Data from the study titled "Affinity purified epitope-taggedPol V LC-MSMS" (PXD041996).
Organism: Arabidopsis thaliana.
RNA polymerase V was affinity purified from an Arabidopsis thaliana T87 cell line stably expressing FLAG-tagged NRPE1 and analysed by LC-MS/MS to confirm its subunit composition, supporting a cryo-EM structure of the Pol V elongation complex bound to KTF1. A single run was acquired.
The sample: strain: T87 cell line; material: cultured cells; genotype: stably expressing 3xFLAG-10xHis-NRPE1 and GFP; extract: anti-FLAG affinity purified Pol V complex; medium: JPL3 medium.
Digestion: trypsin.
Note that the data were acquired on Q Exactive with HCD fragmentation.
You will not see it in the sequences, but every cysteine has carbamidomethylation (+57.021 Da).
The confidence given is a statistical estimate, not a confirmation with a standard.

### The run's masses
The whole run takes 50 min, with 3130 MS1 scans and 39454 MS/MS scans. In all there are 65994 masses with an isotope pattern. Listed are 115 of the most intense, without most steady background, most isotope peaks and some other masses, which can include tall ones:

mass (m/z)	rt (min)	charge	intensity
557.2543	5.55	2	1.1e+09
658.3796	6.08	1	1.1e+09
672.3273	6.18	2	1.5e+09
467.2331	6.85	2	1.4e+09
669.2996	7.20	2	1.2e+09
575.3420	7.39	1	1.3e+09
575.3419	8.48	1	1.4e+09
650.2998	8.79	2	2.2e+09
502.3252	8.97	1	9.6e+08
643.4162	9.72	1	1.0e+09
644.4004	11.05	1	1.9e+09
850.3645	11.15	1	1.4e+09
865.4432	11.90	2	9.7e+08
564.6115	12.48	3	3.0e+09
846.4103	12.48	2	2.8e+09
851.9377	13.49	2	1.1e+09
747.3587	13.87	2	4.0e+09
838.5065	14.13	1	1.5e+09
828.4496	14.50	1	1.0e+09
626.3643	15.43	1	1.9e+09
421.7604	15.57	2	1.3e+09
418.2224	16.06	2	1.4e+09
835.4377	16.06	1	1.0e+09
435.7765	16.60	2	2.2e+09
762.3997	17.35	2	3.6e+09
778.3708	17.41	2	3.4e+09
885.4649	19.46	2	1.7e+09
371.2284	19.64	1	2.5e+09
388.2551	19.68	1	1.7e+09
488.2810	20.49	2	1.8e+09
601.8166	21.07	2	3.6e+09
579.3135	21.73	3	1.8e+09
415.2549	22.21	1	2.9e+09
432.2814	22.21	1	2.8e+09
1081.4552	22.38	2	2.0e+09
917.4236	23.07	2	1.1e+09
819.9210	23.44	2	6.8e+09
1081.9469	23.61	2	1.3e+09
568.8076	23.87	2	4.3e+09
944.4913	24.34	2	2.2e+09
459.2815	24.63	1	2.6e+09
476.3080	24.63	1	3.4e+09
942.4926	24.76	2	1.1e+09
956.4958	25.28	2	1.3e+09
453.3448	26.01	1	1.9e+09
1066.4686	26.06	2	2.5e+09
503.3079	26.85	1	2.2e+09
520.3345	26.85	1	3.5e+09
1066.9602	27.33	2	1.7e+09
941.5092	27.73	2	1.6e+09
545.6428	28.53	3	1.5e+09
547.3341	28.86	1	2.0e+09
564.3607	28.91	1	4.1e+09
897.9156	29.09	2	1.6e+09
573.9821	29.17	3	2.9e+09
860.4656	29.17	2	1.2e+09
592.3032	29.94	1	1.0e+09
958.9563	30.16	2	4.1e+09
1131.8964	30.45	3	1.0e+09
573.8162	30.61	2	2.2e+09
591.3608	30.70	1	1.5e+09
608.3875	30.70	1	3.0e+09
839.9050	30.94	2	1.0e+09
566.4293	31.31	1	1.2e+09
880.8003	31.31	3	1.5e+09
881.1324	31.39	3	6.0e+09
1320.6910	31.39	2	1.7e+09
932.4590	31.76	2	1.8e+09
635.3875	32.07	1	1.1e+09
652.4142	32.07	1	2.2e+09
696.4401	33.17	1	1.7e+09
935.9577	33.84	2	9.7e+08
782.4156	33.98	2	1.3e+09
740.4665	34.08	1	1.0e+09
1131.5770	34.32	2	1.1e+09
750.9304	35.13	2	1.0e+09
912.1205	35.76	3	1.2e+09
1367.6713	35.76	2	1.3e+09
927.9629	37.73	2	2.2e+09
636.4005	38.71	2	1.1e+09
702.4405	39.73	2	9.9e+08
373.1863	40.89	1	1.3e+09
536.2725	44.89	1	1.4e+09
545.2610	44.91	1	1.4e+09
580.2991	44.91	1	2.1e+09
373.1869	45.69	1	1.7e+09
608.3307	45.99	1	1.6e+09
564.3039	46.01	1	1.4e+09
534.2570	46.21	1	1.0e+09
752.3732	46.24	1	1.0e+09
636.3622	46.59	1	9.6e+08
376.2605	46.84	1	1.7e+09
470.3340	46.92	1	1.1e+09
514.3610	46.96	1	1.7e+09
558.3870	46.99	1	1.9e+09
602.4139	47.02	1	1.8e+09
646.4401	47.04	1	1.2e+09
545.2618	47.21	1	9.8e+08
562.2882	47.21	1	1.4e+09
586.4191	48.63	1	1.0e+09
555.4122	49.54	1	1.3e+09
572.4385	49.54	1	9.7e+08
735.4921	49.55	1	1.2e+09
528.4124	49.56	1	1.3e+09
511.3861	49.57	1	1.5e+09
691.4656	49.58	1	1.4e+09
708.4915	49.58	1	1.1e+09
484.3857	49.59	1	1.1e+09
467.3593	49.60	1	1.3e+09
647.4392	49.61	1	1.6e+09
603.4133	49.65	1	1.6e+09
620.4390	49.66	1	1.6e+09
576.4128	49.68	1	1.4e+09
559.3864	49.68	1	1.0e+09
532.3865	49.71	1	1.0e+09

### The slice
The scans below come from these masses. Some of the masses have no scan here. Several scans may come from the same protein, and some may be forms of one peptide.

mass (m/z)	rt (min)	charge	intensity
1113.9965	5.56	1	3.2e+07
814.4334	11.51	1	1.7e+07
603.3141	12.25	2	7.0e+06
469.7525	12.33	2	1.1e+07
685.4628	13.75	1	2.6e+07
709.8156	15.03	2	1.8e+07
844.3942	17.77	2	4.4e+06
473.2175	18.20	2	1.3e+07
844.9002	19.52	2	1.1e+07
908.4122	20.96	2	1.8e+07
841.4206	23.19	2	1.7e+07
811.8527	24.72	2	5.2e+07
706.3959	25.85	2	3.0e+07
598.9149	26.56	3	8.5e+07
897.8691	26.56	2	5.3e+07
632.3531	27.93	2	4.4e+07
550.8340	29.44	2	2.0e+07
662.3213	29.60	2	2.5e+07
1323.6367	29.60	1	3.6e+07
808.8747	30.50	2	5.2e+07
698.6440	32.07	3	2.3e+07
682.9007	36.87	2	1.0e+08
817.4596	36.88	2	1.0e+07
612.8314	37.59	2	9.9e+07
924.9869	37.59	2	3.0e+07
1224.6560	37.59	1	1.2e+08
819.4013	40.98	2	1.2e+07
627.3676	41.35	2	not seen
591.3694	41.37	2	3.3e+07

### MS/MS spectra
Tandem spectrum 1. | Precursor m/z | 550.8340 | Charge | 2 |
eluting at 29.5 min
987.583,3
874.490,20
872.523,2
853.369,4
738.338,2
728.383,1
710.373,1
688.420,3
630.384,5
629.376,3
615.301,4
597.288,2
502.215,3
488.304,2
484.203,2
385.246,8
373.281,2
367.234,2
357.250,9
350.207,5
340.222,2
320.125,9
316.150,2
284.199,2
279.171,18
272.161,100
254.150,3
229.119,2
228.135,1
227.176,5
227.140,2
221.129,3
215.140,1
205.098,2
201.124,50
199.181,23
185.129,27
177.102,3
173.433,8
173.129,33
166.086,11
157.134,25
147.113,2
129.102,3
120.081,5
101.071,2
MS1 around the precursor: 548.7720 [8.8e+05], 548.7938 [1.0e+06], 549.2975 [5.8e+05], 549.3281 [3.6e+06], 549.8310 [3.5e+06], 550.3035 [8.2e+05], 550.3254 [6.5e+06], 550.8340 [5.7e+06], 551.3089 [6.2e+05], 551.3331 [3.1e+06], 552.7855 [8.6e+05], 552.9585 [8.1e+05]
Fragment ions: y1+ = 147.113 | y3+ = 373.281 | y4+ = 488.304 | y6+ = 688.420 | y8+ = 874.490 | y9+ = 987.583 | b2+ = 227.176 | b3+ = 284.199 | b7+ = 728.383 | y1-H2O+ = 129.102 | b7-H2O+ = 710.373 | a2+ = 199.181
Candidate: IIGESLDLIK
Confidence in the match: 0.90

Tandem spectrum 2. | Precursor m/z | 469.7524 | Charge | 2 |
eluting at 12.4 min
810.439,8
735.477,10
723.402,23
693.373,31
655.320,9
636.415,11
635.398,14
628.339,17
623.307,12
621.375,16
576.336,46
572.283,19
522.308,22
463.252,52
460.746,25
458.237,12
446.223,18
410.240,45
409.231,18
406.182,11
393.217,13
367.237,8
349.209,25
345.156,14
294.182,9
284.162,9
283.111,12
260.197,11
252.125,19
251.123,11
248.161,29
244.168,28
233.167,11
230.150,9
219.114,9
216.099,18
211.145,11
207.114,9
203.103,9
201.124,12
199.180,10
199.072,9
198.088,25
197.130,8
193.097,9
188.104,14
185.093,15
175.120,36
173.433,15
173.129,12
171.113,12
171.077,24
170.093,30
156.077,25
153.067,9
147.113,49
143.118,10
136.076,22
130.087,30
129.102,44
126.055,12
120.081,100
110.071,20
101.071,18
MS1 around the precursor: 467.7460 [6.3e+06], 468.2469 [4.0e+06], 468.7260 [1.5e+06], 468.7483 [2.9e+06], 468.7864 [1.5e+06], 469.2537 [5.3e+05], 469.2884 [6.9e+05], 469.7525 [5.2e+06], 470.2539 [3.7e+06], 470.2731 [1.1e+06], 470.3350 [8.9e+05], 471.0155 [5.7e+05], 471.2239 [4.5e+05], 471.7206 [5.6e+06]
Fragment ions: y1+ = 147.113 | y2+ = 248.161 | y3+ = 349.209 | y4+ = 463.252 | y5+ = 576.336 | y6+ = 723.402 | y7+ = 810.439 | b2+ = 216.099 | y1-H2O+ = 129.102 | y1-NH3+ = 130.087 | y2-H2O+ = 230.150 | y4-NH3+ = 446.223 | b2-H2O+ = 198.088 | b2-NH3+ = 199.072 | b3-H2O+ = 345.156 | b4-H2O+ = 458.237 | b5-H2O+ = 572.283 | a1+ = 101.071 | a2+ = 188.104 | precursor-H2O++ = 460.746 | int TT-H2O = 185.093 | int TT = 203.103 | imm F = 120.081
Candidate: QSFLNTTK
Confidence in the match: 0.99

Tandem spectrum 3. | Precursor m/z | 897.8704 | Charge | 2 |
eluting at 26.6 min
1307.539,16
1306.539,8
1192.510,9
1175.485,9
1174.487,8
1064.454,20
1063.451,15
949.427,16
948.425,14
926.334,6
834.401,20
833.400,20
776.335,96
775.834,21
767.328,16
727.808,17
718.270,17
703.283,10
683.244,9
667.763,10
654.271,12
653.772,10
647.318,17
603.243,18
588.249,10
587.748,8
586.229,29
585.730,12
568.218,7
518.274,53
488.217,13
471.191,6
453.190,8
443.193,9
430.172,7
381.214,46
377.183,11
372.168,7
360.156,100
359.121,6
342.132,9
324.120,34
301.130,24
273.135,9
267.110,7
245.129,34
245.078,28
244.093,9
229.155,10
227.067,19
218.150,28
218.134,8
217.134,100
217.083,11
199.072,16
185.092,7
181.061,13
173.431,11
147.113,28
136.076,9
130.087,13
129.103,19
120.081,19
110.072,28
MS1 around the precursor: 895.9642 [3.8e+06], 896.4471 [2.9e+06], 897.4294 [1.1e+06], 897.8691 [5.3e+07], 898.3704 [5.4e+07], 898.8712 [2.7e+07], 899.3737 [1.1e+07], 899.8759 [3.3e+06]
Fragment ions: y1+ = 147.113 | y2+ = 218.150 | y3+ = 381.214 | y4+ = 518.274 | y5+ = 647.318 | y6+ = 833.400 | y7+ = 948.425 | y8+ = 1063.451 | y10+ = 1306.539 | y10++ = 653.772 | y12++ = 775.834 | b2+ = 245.078 | b3+ = 342.132 | y1-H2O+ = 129.103 | y1-NH3+ = 130.087 | y9-NH3+ = 1174.487 | y9-NH3++ = 587.748 | y12-NH3++ = 767.328 | b2-H2O+ = 227.067 | b3-H2O+ = 324.120 | b4-H2O+ = 471.191 | a2+ = 217.083 | int DQD = 359.121 | int DPF = 360.156 | int HYA = 372.168 | int EHY = 430.172 | int WEH = 453.190 | int PFDQ = 488.217 | int DWEH = 568.218 | int PFDQD = 603.243 | int PFDQDD = 718.270 | imm H = 110.072 | imm F = 120.081 | imm Y = 136.076 | y9-NH3++ isotope = 588.249 | y10++ isotope = 654.271 | y6+ isotope = 834.401 | y7+ isotope = 949.427 | y9-NH3+ isotope = 1175.485
Candidate: EDPFDQDDWEHYAK
Confidence in the match: 0.99

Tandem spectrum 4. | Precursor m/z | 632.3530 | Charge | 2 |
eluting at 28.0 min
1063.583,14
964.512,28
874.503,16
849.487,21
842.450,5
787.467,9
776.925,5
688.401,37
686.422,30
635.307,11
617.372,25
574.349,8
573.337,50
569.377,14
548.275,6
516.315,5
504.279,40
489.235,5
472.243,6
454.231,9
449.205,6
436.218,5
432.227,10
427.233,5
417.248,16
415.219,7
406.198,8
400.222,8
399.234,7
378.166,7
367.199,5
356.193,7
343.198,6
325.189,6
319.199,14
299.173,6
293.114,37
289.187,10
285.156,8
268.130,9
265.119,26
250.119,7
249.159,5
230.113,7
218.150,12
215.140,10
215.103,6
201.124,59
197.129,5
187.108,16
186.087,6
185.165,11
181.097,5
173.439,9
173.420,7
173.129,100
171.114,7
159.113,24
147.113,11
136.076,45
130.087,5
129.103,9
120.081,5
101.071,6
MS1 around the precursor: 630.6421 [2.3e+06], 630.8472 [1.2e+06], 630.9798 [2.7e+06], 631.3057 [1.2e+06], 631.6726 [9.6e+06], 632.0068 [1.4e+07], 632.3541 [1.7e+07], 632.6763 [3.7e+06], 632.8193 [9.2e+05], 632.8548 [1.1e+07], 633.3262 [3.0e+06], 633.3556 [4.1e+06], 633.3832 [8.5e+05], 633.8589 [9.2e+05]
Fragment ions: y1+ = 147.113 | y2+ = 218.150 | y3+ = 289.187 | y4+ = 417.248 | y5+ = 516.315 | y6+ = 573.337 | y7+ = 686.422 | y8+ = 849.487 | y9+ = 964.512 | y10+ = 1063.583 | b2+ = 201.124 | b4+ = 415.219 | y1-H2O+ = 129.103 | y1-NH3+ = 130.087 | y4-H2O+ = 399.234 | y4-NH3+ = 400.222 | a2+ = 173.129 | int IG = 171.114 | int VD-CO = 187.108 | int VD = 215.103 | int GVQ = 285.156 | int VQA = 299.173 | int GVQA = 356.193 | int VDY = 378.166 | int DYIG = 449.205 | imm Q = 101.071 | imm Y = 136.076
Candidate: SLVDYIGVQAAK
Confidence in the match: 0.99

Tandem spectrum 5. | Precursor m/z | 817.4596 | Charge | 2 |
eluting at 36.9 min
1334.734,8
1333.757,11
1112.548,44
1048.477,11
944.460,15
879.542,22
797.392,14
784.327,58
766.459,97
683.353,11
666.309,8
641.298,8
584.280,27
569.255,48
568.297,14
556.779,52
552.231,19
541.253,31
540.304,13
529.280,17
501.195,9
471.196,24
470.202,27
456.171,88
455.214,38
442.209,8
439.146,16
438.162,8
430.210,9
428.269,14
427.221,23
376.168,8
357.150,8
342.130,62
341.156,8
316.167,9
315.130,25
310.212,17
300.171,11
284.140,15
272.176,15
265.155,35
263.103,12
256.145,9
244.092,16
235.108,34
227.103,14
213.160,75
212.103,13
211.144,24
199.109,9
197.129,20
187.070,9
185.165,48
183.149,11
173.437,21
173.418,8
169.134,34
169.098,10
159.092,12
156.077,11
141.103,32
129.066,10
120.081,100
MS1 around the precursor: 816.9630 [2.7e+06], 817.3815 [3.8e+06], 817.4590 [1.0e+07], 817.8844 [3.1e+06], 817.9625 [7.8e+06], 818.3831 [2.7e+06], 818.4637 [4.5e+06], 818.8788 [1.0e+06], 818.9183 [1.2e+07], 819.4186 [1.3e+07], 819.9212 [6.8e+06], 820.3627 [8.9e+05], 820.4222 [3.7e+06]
Fragment ions: y1+ = 156.077 | y4+ = 357.150 | y5+ = 471.196 | y6+ = 584.280 | y7+ = 683.353 | y8+ = 797.392 | y9+ = 944.460 | y11+ = 1112.548 | y11++ = 556.779 | b2+ = 213.160 | a2+ = 185.165 | int VLP = 310.212 | int PAF = 316.167 | int PAFN = 430.210 | int PAFNV = 529.280 | imm F = 120.081
Candidate: IVLPVPAFNVINGGSH
Confidence in the match: 0.99

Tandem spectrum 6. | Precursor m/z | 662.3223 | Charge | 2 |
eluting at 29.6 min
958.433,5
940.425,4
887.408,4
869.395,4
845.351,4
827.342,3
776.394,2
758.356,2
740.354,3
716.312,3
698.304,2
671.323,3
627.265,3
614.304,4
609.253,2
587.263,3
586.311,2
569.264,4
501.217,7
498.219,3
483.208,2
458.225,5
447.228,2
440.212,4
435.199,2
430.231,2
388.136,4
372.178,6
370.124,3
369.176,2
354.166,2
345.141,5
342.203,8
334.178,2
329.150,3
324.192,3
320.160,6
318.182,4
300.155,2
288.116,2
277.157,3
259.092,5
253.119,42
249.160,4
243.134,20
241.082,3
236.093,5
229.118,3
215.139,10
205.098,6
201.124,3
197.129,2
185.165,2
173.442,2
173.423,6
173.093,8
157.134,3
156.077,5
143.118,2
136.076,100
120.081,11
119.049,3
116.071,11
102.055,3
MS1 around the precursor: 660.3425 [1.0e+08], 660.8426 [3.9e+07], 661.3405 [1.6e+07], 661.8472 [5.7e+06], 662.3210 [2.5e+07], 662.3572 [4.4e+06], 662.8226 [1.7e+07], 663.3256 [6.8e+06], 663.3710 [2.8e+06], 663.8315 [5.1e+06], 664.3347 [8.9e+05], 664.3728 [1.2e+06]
Fragment ions: y2+ = 253.119 | b2+ = 243.134 | b3+ = 372.178 | b4+ = 501.217 | b5+ = 614.304 | b6+ = 671.323 | b7+ = 758.356 | b8+ = 887.408 | b9+ = 958.433 | b3-H2O+ = 354.166 | b4-H2O+ = 483.208 | b7-H2O+ = 740.354 | b8-H2O+ = 869.395 | b9-H2O+ = 940.425 | a2+ = 215.139 | a5+ = 586.311 | int EE-H2O = 241.082 | int IY-CO = 249.160 | int EE = 259.092 | int IY = 277.157 | int ELG = 300.155 | int GSEA = 345.141 | int EEE-H2O = 370.124 | int EEE = 388.136 | imm E = 102.055 | imm Y = 136.076
Candidate: IEEELGSEAIYA
Confidence in the match: 0.99

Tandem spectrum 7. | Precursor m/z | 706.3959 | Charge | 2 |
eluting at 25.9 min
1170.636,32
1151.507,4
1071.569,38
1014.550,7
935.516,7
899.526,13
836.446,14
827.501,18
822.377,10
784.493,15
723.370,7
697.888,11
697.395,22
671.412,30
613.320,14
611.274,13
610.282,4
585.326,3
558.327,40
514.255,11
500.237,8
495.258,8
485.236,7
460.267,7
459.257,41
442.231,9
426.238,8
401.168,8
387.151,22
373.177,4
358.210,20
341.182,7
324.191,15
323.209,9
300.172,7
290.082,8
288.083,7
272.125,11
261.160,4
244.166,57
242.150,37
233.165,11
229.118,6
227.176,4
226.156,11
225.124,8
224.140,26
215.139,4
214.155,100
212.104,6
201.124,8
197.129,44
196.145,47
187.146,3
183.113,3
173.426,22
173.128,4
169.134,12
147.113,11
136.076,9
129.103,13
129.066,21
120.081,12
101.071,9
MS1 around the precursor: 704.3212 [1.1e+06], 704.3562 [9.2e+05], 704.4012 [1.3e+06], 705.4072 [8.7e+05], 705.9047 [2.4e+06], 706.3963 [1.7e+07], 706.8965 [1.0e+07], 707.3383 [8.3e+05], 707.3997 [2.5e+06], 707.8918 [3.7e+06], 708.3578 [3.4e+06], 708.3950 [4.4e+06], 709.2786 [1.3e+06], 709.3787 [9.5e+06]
Fragment ions: y1+ = 147.113 | y2+ = 244.166 | y3+ = 358.210 | y4+ = 459.257 | y5+ = 558.327 | y6+ = 671.412 | y7+ = 784.493 | y8+ = 899.526 | y9+ = 1014.550 | y10+ = 1071.569 | y11+ = 1170.636 | b2+ = 242.150 | y1-H2O+ = 129.103 | y2-H2O+ = 226.156 | y3-NH3+ = 341.182 | y4-NH3+ = 442.231 | b2-H2O+ = 224.140 | b2-NH3+ = 225.124 | b3-H2O+ = 323.209 | b3-NH3+ = 324.191 | b5-H2O+ = 495.258 | b6-H2O+ = 610.282 | b6-NH3+ = 611.274 | b7-H2O+ = 723.370 | b8-H2O+ = 836.446 | b9-H2O+ = 935.516 | a1+ = 101.071 | a2+ = 214.155 | precursor-H2O++ = 697.395 | precursor-NH3++ = 697.888 | int VT-CO = 173.128 | int VT-H2O = 183.113 | int VT = 201.124 | int NP = 212.104 | int LL = 227.176 | int DL = 229.118 | int VGD = 272.125 | int GDD = 288.083 | int VGDD = 387.151 | int GDDL = 401.168
Candidate: QIVGDDLLVTNPK
Confidence in the match: 0.85
Could also be: QLVGDDLLVTNPK (0.15)
These differ only by I and L, which have the same mass.

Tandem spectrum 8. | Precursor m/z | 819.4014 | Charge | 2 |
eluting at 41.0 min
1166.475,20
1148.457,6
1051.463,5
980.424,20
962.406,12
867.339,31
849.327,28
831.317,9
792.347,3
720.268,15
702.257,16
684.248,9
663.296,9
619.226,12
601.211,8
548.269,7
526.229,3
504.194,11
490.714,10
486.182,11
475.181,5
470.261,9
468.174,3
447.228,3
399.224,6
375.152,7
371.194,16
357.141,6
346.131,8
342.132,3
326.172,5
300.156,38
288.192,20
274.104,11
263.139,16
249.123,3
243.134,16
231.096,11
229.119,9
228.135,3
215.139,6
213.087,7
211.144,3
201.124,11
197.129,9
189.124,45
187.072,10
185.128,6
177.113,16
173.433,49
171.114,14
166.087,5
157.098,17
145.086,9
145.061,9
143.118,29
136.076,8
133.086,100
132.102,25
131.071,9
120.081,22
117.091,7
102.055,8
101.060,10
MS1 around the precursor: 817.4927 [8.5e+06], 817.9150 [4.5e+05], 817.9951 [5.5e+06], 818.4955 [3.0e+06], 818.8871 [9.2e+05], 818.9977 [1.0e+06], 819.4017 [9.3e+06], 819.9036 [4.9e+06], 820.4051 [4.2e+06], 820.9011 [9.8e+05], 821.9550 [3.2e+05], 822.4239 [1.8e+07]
Fragment ions: y1+ = 132.102 | y2+ = 189.124 | y3+ = 288.192 | b2+ = 145.061 | b3+ = 274.104 | b4+ = 375.152 | b5+ = 504.194 | b6+ = 619.226 | b7+ = 720.268 | b8+ = 867.339 | b9+ = 980.424 | b10+ = 1051.463 | y2-H2O+ = 171.114 | b4-H2O+ = 357.141 | b5-H2O+ = 486.182 | b6-H2O+ = 601.211 | b7-H2O+ = 702.257 | b8-H2O+ = 849.327 | b9-H2O+ = 962.406 | int AVG = 228.135 | int IAD = 300.156 | int ADLA = 371.194 | int DLAV = 399.224 | int FIAD = 447.228 | imm E = 102.055 | imm F = 120.081
Candidate: SGETEDTFIADLAVGL
Confidence in the match: 0.99

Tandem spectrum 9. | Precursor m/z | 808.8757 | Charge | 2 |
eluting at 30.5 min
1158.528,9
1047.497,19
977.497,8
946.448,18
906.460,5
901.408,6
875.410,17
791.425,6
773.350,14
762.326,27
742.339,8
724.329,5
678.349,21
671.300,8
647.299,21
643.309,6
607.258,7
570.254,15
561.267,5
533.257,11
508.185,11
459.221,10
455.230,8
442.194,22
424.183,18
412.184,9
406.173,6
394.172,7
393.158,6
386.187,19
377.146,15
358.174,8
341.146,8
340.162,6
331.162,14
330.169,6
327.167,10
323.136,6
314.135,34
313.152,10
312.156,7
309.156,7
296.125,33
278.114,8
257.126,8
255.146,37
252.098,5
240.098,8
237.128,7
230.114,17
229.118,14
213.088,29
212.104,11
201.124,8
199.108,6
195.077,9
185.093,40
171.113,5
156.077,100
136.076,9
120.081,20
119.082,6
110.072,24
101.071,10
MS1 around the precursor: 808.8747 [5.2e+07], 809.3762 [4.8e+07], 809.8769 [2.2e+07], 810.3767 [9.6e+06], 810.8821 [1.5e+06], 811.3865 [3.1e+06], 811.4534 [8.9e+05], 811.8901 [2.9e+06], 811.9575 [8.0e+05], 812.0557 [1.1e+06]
Fragment ions: y1+ = 156.077 | y2+ = 255.146 | y3+ = 386.187 | y4+ = 533.257 | y5+ = 647.299 | y6+ = 762.326 | y7+ = 875.410 | y8+ = 946.448 | y9+ = 1047.497 | b2+ = 213.088 | b3+ = 314.135 | b4+ = 442.194 | b5+ = 570.254 | b6+ = 671.300 | b7+ = 742.339 | y10-NH3+ = 1158.528 | y11-H2O++ = 643.309 | b2-H2O+ = 195.077 | b3-H2O+ = 296.125 | b4-H2O+ = 424.183 | b7-H2O+ = 724.329 | a2+ = 185.093 | int PT-CO = 171.113 | int PT = 199.108 | int ID-CO = 201.124 | int TQ-H2O = 212.104 | int ID = 229.118 | int TQ = 230.114 | int QQ = 257.126 | int PTQ-H2O = 309.156 | int PTQ = 327.167 | int TQQ-H2O = 340.162 | int TQQ = 358.174 | int DNF = 377.146 | int NFM = 393.158 | int PTQQ = 455.230 | int TQQT = 459.221 | int DNFM = 508.185 | imm Q = 101.071 | imm H = 110.072 | imm F = 120.081
Candidate: DPTQQTAIDNFMVH
Confidence in the match: 0.99

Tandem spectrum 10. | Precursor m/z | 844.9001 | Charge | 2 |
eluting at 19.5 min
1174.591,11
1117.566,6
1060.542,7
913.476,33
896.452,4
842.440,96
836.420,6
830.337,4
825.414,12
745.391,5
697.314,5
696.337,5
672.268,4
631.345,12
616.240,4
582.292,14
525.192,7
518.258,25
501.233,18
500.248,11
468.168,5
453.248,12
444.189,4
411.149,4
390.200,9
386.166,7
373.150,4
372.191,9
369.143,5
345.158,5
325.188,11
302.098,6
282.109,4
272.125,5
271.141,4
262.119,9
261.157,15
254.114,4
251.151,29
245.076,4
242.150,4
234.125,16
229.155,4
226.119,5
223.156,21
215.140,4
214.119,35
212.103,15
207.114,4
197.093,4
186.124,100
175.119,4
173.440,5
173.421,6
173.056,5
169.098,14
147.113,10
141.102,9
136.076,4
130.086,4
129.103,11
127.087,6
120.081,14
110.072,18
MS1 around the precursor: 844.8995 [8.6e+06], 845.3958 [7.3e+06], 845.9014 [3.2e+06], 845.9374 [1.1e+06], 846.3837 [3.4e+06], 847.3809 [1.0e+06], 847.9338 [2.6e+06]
Fragment ions: y1+ = 147.113 | y2+ = 261.157 | y3+ = 390.200 | y4+ = 518.258 | y5+ = 631.345 | y6+ = 745.391 | y7+ = 842.440 | y8+ = 913.476 | y9+ = 1060.542 | y10+ = 1117.566 | y11+ = 1174.591 | b2+ = 214.119 | b3+ = 271.141 | b4+ = 386.166 | y1-H2O+ = 129.103 | y1-NH3+ = 130.086 | y3-H2O+ = 372.191 | y4-H2O+ = 500.248 | y4-NH3+ = 501.233 | y7-NH3+ = 825.414 | y8-NH3+ = 896.452 | b2-NH3+ = 197.093 | b3-NH3+ = 254.114 | b4-NH3+ = 369.143 | b9-NH3+ = 830.337 | a2+ = 186.124 | int AP-CO = 141.102 | int AP = 169.098 | int GD = 173.056 | int PN = 212.103 | int IQ = 242.150 | int DE = 245.076 | int GGF = 262.119 | int VGD = 272.125 | int GDE = 302.098 | int PNI = 325.188 | int PNIQ = 453.248 | int PNIQE = 582.292 | int PNIQEN = 696.337 | imm F = 120.081
Candidate: NVGDEGGFAPNIQENK
Confidence in the match: 0.99

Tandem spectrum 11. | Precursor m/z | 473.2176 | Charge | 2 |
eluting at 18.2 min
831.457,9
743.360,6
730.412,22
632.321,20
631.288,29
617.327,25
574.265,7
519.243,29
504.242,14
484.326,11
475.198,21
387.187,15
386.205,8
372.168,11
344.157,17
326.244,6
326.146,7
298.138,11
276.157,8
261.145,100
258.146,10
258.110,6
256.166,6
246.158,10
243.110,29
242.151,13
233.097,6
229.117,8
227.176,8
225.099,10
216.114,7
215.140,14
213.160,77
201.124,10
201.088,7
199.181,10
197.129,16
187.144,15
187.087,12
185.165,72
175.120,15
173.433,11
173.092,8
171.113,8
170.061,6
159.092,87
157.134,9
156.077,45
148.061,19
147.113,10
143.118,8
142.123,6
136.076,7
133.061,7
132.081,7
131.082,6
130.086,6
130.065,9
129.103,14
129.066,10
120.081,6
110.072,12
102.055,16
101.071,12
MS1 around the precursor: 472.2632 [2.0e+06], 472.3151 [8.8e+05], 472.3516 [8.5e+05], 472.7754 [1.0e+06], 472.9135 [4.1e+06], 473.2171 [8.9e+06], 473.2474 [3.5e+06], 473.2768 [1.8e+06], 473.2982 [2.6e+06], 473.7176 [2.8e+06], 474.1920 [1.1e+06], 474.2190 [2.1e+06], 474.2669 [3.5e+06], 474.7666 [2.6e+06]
Fragment ions: y1+ = 156.077 | y2+ = 243.110 | y3+ = 344.157 | y4+ = 475.198 | y5+ = 574.265 | y6+ = 631.288 | b2+ = 129.066 | b4+ = 372.168 | y2-H2O+ = 225.099 | y3-H2O+ = 326.146 | a2+ = 101.071 | imm H = 110.072 | imm W = 159.092
Candidate: AGWGVMTSH
Confidence in the match: 0.99

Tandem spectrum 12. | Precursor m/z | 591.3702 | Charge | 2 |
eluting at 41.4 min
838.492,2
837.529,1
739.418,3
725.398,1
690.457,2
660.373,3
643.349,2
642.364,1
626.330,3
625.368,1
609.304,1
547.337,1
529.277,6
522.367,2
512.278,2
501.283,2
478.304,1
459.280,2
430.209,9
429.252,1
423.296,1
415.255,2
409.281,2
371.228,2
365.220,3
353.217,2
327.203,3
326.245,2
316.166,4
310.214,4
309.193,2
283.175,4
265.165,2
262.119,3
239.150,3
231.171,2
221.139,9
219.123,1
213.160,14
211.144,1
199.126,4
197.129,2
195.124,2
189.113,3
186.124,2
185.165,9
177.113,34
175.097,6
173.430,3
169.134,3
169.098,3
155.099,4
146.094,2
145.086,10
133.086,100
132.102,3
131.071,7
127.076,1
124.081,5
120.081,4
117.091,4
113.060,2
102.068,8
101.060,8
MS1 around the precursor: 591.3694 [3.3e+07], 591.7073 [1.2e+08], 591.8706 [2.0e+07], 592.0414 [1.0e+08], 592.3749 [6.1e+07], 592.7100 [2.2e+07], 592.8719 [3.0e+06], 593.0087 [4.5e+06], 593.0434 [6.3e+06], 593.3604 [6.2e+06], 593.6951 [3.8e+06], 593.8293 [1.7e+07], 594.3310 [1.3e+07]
Relative to scan 5, this peptide measures about 452.18 Da lighter. Shared peaks include scan 5's b2+. Moved by the same mass: that scan's y6+ to 132.102 (y1+ here), y7+ to 231.171 (y2+ here), y11+ to 660.373 (y6+ here).
Fragment ions: y1+ = 132.102 | y2+ = 231.171 | y6+ = 660.373 | b2+ = 213.160 | b3+ = 326.245 | b4+ = 423.296 | b5+ = 522.367 | b7+ = 690.457 | b8+ = 837.529 | y3-H2O+ = 327.203 | y6-NH3+ = 643.349 | a2+ = 185.165 | imm F = 120.081
Candidate: IVLPVPAFNVI
Confidence in the match: 0.90

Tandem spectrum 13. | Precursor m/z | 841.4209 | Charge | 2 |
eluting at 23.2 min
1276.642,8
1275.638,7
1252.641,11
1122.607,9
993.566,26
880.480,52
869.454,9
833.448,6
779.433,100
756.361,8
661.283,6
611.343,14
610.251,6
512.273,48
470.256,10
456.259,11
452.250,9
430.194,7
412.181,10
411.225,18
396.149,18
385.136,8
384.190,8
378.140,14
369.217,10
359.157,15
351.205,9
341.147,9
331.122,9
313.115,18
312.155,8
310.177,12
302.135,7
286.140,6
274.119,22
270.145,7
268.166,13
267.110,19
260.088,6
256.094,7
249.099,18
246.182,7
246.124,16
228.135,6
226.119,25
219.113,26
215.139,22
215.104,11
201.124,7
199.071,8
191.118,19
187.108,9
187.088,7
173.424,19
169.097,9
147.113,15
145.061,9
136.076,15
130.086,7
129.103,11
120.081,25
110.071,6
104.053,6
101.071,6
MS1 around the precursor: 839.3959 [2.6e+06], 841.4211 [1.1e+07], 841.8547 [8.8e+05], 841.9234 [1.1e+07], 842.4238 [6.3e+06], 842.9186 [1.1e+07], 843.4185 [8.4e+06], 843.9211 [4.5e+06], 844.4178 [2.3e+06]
Fragment ions: y1+ = 147.113 | y2+ = 246.182 | b2+ = 267.110 | b3+ = 396.149 | y1-H2O+ = 129.103 | y1-NH3+ = 130.086 | y8-H2O++ = 456.259 | b2-H2O+ = 249.099 | b3-H2O+ = 378.140 | imm Q = 101.071 | imm H = 110.071
Candidate: EHELEDEDVVQIVK
Confidence in the match: 0.90

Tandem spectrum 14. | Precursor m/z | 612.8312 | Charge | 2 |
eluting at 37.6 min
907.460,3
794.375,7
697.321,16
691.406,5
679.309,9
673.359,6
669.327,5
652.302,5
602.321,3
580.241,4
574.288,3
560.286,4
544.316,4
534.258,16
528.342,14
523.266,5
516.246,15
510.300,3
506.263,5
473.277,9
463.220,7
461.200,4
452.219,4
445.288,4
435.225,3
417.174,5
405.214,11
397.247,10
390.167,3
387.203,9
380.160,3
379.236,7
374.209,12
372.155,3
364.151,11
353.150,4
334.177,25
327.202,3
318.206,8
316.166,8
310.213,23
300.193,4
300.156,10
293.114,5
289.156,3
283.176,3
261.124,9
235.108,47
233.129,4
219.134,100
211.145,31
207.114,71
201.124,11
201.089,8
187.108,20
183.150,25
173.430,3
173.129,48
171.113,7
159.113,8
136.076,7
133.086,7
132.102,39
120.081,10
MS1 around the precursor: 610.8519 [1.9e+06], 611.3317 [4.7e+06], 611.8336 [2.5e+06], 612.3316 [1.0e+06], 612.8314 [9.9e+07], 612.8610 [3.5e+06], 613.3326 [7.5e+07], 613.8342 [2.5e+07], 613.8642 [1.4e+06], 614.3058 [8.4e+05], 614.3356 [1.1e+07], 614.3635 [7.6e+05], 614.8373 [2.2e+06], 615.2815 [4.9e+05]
Fragment ions: y1+ = 132.102 | y2+ = 219.134 | y3+ = 318.206 | y5+ = 528.342 | y6+ = 691.406 | b2+ = 235.108 | b3+ = 334.177 | b4+ = 405.214 | b5+ = 534.258 | b6+ = 697.321 | b7+ = 794.375 | b8+ = 907.460 | y2-H2O+ = 201.124 | y3-H2O+ = 300.193 | b3-H2O+ = 316.166 | b4-H2O+ = 387.203 | b5-H2O+ = 516.246 | b6-H2O+ = 679.309 | a2+ = 207.114 | a5+ = 506.263 | a6+ = 669.327 | int VS-CO = 159.113 | int VA = 171.113 | int PI-CO = 183.150 | int VS = 187.108 | int AE = 201.089 | int PI = 211.145 | int YP-CO = 233.129 | int YP = 261.124 | int EY = 293.114 | int VAE = 300.156 | int PIV = 310.213 | int AEY = 364.151 | int EYP-H2O = 372.155 | int YPI = 374.209 | int EYP = 390.167 | int PIVS = 397.247 | int VAEY = 463.220 | int YPIV = 473.277 | imm F = 120.081 | imm Y = 136.076
Candidate: SFVAEYPIVSI
Confidence in the match: 0.99

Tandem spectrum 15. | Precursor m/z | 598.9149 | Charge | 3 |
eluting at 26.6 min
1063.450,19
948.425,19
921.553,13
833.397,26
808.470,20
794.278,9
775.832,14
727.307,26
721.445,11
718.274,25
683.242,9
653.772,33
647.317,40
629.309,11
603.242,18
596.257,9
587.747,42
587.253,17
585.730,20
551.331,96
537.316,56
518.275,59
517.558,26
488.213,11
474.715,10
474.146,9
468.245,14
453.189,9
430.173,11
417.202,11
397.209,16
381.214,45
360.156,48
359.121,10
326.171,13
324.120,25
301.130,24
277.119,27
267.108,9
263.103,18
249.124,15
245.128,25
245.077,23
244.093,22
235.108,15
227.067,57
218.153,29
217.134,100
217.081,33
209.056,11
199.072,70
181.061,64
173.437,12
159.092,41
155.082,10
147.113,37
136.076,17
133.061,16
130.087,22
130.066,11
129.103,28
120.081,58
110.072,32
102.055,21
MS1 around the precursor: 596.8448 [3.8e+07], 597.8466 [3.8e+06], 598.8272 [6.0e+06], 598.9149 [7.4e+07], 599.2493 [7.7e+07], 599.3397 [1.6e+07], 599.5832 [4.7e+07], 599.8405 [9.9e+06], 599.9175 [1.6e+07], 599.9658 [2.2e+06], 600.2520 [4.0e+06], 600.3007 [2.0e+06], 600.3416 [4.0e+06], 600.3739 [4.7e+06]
The same neutral mass as scan 3, in a different charge state and at about the same time. Recurring here: scan 3's y3+, y4+, y5+, y6+, y7+, y8+, y10++ and y12++.
Fragment ions: y1+ = 147.113 | y2+ = 218.153 | y3+ = 381.214 | y4+ = 518.275 | y5+ = 647.317 | y6+ = 833.397 | y6++ = 417.202 | y7+ = 948.425 | y7++ = 474.715 | y8+ = 1063.450 | y9++ = 596.257 | y10++ = 653.772 | y11++ = 727.307 | y12++ = 775.832 | y12+++ = 517.558 | b2+ = 245.077 | y1-H2O+ = 129.103 | y1-NH3+ = 130.087 | y5-H2O+ = 629.309 | y9-H2O++ = 587.253 | y9-NH3++ = 587.747 | b2-H2O+ = 227.067 | b3-H2O+ = 324.120 | a1+ = 102.055 | a2+ = 217.081 | int PF-CO = 217.134 | int YA = 235.108 | int DQ = 244.093 | int PF = 245.128 | int FD = 263.103 | int EH = 267.108 | int HY = 301.130 | int DQD = 359.121 | int DPF = 360.156 | int EHY = 430.173 | int WEH = 453.189 | int DQDD = 474.146 | int PFDQ = 488.213 | int PFDQD = 603.242 | int PFDQDD = 718.274 | imm H = 110.072 | imm F = 120.081 | imm Y = 136.076 | imm W = 159.092
Candidate: EDPFDQDDWEHYAK
Confidence in the match: 0.99

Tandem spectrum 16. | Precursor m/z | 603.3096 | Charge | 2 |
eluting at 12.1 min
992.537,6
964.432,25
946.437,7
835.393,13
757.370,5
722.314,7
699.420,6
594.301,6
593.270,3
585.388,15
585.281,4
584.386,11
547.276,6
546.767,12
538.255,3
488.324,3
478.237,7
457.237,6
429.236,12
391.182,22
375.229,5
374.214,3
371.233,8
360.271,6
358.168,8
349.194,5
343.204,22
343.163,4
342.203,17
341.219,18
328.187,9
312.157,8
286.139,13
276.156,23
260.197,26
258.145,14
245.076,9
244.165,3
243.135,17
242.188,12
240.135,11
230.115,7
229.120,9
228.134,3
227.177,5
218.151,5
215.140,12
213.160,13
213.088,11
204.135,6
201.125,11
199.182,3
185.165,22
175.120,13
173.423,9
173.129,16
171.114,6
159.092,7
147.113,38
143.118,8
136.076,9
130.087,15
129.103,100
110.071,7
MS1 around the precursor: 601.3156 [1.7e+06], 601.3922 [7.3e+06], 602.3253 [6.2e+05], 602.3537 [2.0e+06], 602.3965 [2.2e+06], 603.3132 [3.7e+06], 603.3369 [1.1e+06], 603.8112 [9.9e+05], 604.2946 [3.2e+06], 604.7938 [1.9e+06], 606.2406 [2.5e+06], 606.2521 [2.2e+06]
Fragment ions: y1+ = 147.113 | y2+ = 218.151 | y3+ = 349.194 | y4+ = 478.237 | y5+ = 593.270 | y6+ = 722.314 | y7+ = 835.393 | y8+ = 964.432 | y9++ = 546.767 | b2+ = 242.188 | b3+ = 371.233 | y1-H2O+ = 129.103 | y1-NH3+ = 130.087 | y2-NH3+ = 201.125 | y8-H2O+ = 946.437 | y9-NH3++ = 538.255 | precursor-H2O++ = 594.301
Candidate: IKEIEDEMAK
Confidence in the match: 0.99

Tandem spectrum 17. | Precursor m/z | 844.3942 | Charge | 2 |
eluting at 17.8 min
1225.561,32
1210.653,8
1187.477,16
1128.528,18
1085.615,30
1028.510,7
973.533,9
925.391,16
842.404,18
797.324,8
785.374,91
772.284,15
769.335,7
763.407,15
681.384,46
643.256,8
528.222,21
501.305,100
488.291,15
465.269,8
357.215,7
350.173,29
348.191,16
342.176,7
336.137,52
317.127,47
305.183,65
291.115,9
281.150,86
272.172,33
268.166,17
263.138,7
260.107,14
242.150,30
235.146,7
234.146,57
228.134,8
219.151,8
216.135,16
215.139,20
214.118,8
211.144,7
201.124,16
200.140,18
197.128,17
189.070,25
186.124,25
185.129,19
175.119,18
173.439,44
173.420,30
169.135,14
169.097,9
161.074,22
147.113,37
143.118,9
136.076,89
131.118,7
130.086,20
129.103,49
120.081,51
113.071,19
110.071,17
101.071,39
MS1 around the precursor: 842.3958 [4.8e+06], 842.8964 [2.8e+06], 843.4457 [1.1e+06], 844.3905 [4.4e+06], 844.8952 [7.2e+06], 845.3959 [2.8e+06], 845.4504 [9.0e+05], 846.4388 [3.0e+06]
Fragment ions: y1+ = 147.113 | y2+ = 234.146 | y3+ = 305.183 | y5+ = 501.305 | y7+ = 763.407 | y9+ = 1028.510 | b2+ = 189.070 | b3+ = 317.127 | b7+ = 797.324 | b8+ = 925.391 | b10+ = 1187.477 | y1-H2O+ = 129.103 | y1-NH3+ = 130.086 | y2-H2O+ = 216.135 | b5-NH3+ = 528.222 | a2+ = 161.074 | a7+ = 769.335 | int PVA = 268.166 | imm Q = 101.071 | imm H = 110.071 | imm F = 120.081
Candidate: GMQVEDHQFDPVASK
Confidence in the match: 0.99

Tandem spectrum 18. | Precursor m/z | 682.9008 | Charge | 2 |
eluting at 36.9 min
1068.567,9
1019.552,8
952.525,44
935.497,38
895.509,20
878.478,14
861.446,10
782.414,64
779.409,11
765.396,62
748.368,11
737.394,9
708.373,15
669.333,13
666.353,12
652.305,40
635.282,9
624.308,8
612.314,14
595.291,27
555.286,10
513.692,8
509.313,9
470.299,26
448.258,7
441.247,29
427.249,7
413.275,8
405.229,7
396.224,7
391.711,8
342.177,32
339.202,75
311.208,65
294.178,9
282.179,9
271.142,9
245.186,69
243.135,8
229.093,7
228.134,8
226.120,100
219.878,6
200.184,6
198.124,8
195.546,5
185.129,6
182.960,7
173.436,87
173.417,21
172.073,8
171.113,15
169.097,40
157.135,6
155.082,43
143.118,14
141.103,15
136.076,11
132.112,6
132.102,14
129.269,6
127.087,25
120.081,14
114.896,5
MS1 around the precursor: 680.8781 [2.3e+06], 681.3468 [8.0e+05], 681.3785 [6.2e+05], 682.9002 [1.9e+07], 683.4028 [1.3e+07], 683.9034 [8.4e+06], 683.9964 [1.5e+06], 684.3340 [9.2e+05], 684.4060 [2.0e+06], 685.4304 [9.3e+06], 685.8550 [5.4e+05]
Fragment ions: y1+ = 132.102 | y2+ = 245.186 | y4+ = 413.275 | y5+ = 470.299 | b2+ = 171.113 | b3+ = 228.134 | b4+ = 342.177 | b5+ = 441.247 | b6+ = 555.286 | b7+ = 669.333 | b8+ = 782.414 | b9+ = 895.509 | b10+ = 952.525 | b7-NH3+ = 652.305 | b8-NH3+ = 765.396 | b9-NH3+ = 878.478 | b10-NH3+ = 935.497 | a2+ = 143.118 | int GPA = 226.120 | int VGN = 271.142 | int PAL = 282.179 | int IGPA = 339.202
Candidate: AVGNVNNIIGPALI
Confidence in the match: 0.99

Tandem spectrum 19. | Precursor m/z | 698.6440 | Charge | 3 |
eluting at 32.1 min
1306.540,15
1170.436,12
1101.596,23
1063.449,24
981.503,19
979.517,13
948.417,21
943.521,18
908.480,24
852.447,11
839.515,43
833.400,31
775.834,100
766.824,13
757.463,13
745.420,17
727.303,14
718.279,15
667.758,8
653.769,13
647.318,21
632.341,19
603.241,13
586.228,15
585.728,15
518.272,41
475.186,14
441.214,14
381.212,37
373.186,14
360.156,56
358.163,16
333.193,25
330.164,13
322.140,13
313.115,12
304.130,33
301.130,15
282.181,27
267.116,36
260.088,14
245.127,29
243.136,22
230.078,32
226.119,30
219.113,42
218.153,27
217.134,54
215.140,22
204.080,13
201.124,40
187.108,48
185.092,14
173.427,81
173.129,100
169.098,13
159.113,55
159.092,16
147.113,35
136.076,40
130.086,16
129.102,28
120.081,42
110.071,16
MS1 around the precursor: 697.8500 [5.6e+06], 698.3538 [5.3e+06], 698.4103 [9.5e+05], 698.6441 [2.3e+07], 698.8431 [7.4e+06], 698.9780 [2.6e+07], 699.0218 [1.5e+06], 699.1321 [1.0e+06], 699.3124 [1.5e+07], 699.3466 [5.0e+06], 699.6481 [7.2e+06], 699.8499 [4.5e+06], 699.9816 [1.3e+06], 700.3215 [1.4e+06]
Against scan 3, the neutral mass is about 299.18 Da heavier. Shared peaks include that scan's y4+, y5+, y6+, y7+, y8+, y10+, y10++ and y12++.
Fragment ions: y1+ = 147.113 | y2+ = 218.153 | y3+ = 381.212 | y4+ = 518.272 | y5+ = 647.318 | y6+ = 833.400 | y7+ = 948.417 | y8+ = 1063.449 | y10+ = 1306.540 | y10++ = 653.769 | y11++ = 727.303 | y12++ = 775.834 | b2+ = 187.108 | y1-H2O+ = 129.102 | y1-NH3+ = 130.086 | y2-NH3+ = 201.124 | y12-H2O++ = 766.824 | b2-H2O+ = 169.098 | b3-H2O+ = 282.181 | a2+ = 159.113 | int IE-CO = 215.140 | int PF-CO = 217.134 | int IE = 243.136 | int PF = 245.127 | int HY = 301.130 | int IED = 358.163 | int DPF = 360.156 | int DPFD = 475.186 | int PFDQD = 603.241 | imm H = 110.071 | imm F = 120.081 | imm Y = 136.076 | imm W = 159.092
Candidate: VSIEDPFDQDDWEHYAK
Confidence in the match: 0.99

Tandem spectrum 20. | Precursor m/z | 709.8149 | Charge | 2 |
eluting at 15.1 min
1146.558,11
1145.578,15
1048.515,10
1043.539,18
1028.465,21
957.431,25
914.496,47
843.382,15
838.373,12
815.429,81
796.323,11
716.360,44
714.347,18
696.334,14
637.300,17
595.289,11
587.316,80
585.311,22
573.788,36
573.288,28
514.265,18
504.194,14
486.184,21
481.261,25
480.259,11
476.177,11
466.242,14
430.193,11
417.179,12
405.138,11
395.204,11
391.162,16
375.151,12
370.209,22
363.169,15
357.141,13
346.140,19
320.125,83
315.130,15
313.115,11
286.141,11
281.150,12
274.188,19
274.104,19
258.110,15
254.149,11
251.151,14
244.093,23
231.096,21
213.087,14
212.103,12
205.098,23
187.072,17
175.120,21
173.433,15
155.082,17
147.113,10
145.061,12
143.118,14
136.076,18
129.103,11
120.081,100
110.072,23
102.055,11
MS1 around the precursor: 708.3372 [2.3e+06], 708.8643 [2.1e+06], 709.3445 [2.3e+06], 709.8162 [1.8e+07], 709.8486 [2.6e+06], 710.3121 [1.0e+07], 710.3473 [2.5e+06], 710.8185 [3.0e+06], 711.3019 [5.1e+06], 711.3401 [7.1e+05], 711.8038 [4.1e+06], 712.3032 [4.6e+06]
Fragment ions: y3+ = 370.209 | y5+ = 514.265 | y7+ = 714.347 | y8+ = 843.382 | y9+ = 957.431 | y10+ = 1028.465 | b2+ = 205.098 | b3+ = 320.125 | b4+ = 391.162 | y1-H2O+ = 102.055 | y7-H2O+ = 696.334 | a4+ = 363.169 | int GDA = 244.093 | int DAA = 258.110 | int ANE = 315.130 | int GSHL = 395.204 | imm H = 110.072 | imm F = 120.081
Candidate: FGDAANEEAGSHLT
Confidence in the match: 0.99

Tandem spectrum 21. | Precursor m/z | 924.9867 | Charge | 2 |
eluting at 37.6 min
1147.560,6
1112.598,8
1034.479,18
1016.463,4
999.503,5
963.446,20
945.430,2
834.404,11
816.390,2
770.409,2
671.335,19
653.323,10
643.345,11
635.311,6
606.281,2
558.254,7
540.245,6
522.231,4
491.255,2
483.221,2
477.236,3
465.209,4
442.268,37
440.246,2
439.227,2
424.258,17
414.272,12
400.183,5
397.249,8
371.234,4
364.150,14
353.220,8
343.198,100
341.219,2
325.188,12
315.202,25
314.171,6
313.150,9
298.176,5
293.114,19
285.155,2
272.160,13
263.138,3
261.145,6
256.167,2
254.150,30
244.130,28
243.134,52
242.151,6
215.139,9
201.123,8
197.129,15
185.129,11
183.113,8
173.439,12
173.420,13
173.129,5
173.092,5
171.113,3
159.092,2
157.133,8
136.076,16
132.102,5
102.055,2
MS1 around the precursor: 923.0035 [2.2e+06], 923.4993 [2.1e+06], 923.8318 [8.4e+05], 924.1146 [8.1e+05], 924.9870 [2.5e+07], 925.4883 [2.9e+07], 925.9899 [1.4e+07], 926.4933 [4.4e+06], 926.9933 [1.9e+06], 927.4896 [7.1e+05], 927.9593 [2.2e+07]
Fragment ions: y1+ = 132.102 | y2+ = 261.145 | b2+ = 201.123 | b3+ = 272.160 | b4+ = 343.198 | b5+ = 442.268 | b12+ = 999.503 | b13+ = 1112.598 | y2-H2O+ = 243.134 | b2-H2O+ = 183.113 | b3-H2O+ = 254.150 | b4-H2O+ = 325.188 | b5-H2O+ = 424.258 | a2+ = 173.129 | a4+ = 315.202 | a5+ = 414.272 | int AL-CO = 157.133 | int AV = 171.113 | int TA = 173.092 | int AL = 185.129 | int VP = 197.129 | int AAV = 242.151 | int TAA = 244.130 | int YE = 293.114 | int PSGA = 313.150 | int EAL = 314.171 | int YEA = 364.150 | int PSGAS = 400.183 | int IYEA = 477.236 | imm E = 102.055 | imm Y = 136.076
Candidate: VTAAVPSGASTGIYEALEL
Confidence in the match: 0.90

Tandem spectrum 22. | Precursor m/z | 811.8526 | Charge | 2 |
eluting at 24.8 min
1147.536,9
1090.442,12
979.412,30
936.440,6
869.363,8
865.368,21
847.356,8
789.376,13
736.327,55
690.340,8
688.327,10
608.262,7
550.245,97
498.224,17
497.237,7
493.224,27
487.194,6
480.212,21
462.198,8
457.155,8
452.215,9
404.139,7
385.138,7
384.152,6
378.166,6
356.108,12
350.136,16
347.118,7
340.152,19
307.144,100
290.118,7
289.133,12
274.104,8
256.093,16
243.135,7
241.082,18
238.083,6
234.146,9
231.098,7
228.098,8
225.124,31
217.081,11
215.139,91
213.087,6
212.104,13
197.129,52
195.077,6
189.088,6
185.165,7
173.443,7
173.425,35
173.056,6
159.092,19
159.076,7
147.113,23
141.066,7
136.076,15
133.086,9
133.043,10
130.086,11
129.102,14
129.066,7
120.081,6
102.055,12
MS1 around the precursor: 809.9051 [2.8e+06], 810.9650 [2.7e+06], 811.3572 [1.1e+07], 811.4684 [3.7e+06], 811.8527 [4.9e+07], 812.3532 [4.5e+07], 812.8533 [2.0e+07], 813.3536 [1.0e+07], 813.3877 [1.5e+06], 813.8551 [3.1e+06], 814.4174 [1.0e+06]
Fragment ions: y1+ = 147.113 | y2+ = 307.144 | y3+ = 493.224 | y4+ = 550.245 | y5+ = 736.327 | y6+ = 865.368 | y7+ = 979.412 | b2+ = 243.135 | y1-H2O+ = 129.102 | y1-NH3+ = 130.086 | y2-H2O+ = 289.133 | y2-NH3+ = 290.118 | y6-H2O+ = 847.356 | y8-NH3+ = 1090.442 | b2-H2O+ = 225.124 | b3-H2O+ = 340.152 | b5-H2O+ = 498.224 | b8-H2O+ = 869.363 | a1+ = 102.055 | a2+ = 215.139 | int GT-H2O = 141.066 | int GT = 159.076 | int DG = 173.056 | int DGT-H2O = 256.093 | int DGT = 274.104 | int WC = 347.118 | int GWC = 404.139 | int NEWG = 487.194 | imm C(cam) = 133.043 | imm W = 159.092
Candidate: ELDGTQNEWGWCK
Confidence in the match: 0.99

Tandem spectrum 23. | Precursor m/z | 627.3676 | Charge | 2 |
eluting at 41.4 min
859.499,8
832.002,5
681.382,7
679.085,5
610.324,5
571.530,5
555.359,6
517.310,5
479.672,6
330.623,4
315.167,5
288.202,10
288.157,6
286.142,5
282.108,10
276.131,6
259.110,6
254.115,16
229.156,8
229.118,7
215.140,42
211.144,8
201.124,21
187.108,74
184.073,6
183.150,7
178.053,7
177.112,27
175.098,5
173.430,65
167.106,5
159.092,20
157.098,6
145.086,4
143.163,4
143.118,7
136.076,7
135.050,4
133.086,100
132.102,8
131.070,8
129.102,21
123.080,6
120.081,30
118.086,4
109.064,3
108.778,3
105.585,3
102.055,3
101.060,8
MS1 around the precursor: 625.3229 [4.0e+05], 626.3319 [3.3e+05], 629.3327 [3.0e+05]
Fragment ions: nothing assigned
Candidate: not identified

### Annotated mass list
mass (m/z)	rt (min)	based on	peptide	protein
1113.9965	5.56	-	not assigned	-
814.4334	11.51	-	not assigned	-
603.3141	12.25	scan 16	IKEIEDEMAK	DRG3
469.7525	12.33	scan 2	QSFLNTTK	RABH1B
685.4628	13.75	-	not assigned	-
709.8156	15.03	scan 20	FGDAANEEAGSHLT	EIF3G1
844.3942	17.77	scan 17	GMQVEDHQFDPVASK	GSTF2
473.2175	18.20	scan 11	AGWGVMTSH	ENO2
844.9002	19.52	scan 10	NVGDEGGFAPNIQENK	ENO2
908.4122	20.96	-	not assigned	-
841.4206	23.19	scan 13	EHELEDEDVVQIVK	DRG3
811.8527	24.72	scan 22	ELDGTQNEWGWCK	ENO2
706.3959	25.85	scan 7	QIVGDDLLVTNPK	ENO2 (or a close relative)
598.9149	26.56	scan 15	EDPFDQDDWEHYAK	ENO2
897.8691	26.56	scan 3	EDPFDQDDWEHYAK	ENO2
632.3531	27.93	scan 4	SLVDYIGVQAAK	RPS5B
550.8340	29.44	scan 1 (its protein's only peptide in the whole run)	IIGESLDLIK	GSTL3 (rests on one peptide)
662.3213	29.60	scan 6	IEEELGSEAIYA	ENO2
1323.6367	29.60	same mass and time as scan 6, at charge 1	IEEELGSEAIYA	ENO2
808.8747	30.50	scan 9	DPTQQTAIDNFMVH	ENO2
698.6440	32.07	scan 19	VSIEDPFDQDDWEHYAK	ENO2
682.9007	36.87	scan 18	AVGNVNNIIGPALI	ENO2
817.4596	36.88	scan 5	IVLPVPAFNVINGGSH	ENO2
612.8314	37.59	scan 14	SFVAEYPIVSI	ENO2
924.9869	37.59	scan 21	VTAAVPSGASTGIYEALEL	ENO2
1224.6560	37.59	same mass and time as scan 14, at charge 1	SFVAEYPIVSI	ENO2
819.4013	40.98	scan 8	SGETEDTFIADLAVGL	ENO2
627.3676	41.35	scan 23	not assigned	-
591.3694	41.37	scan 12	IVLPVPAFNVI	ENO2

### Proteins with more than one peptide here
- Scans 3, 5, 6, 7, 8, 9, 10, 11, 12, 14, 15, 18, 19, 21 and 22: 14 peptides of Bifunctional enolase 2/transcriptional activator (ENO2, P25696). These scans cover residues 33-51, 66-79, 82-108, 148-163, 211-226, 289-313, 323-335, 372-380, 382-397 and 422-433 of its 444 residues. 1 of the peptides could also come from a close relative.
- Scans 13 and 16: 2 peptides of Developmentally-regulated G-protein 3 (DRG3, Q9SVA6). These scans cover residues 8-17 and 354-367 of its 369 residues.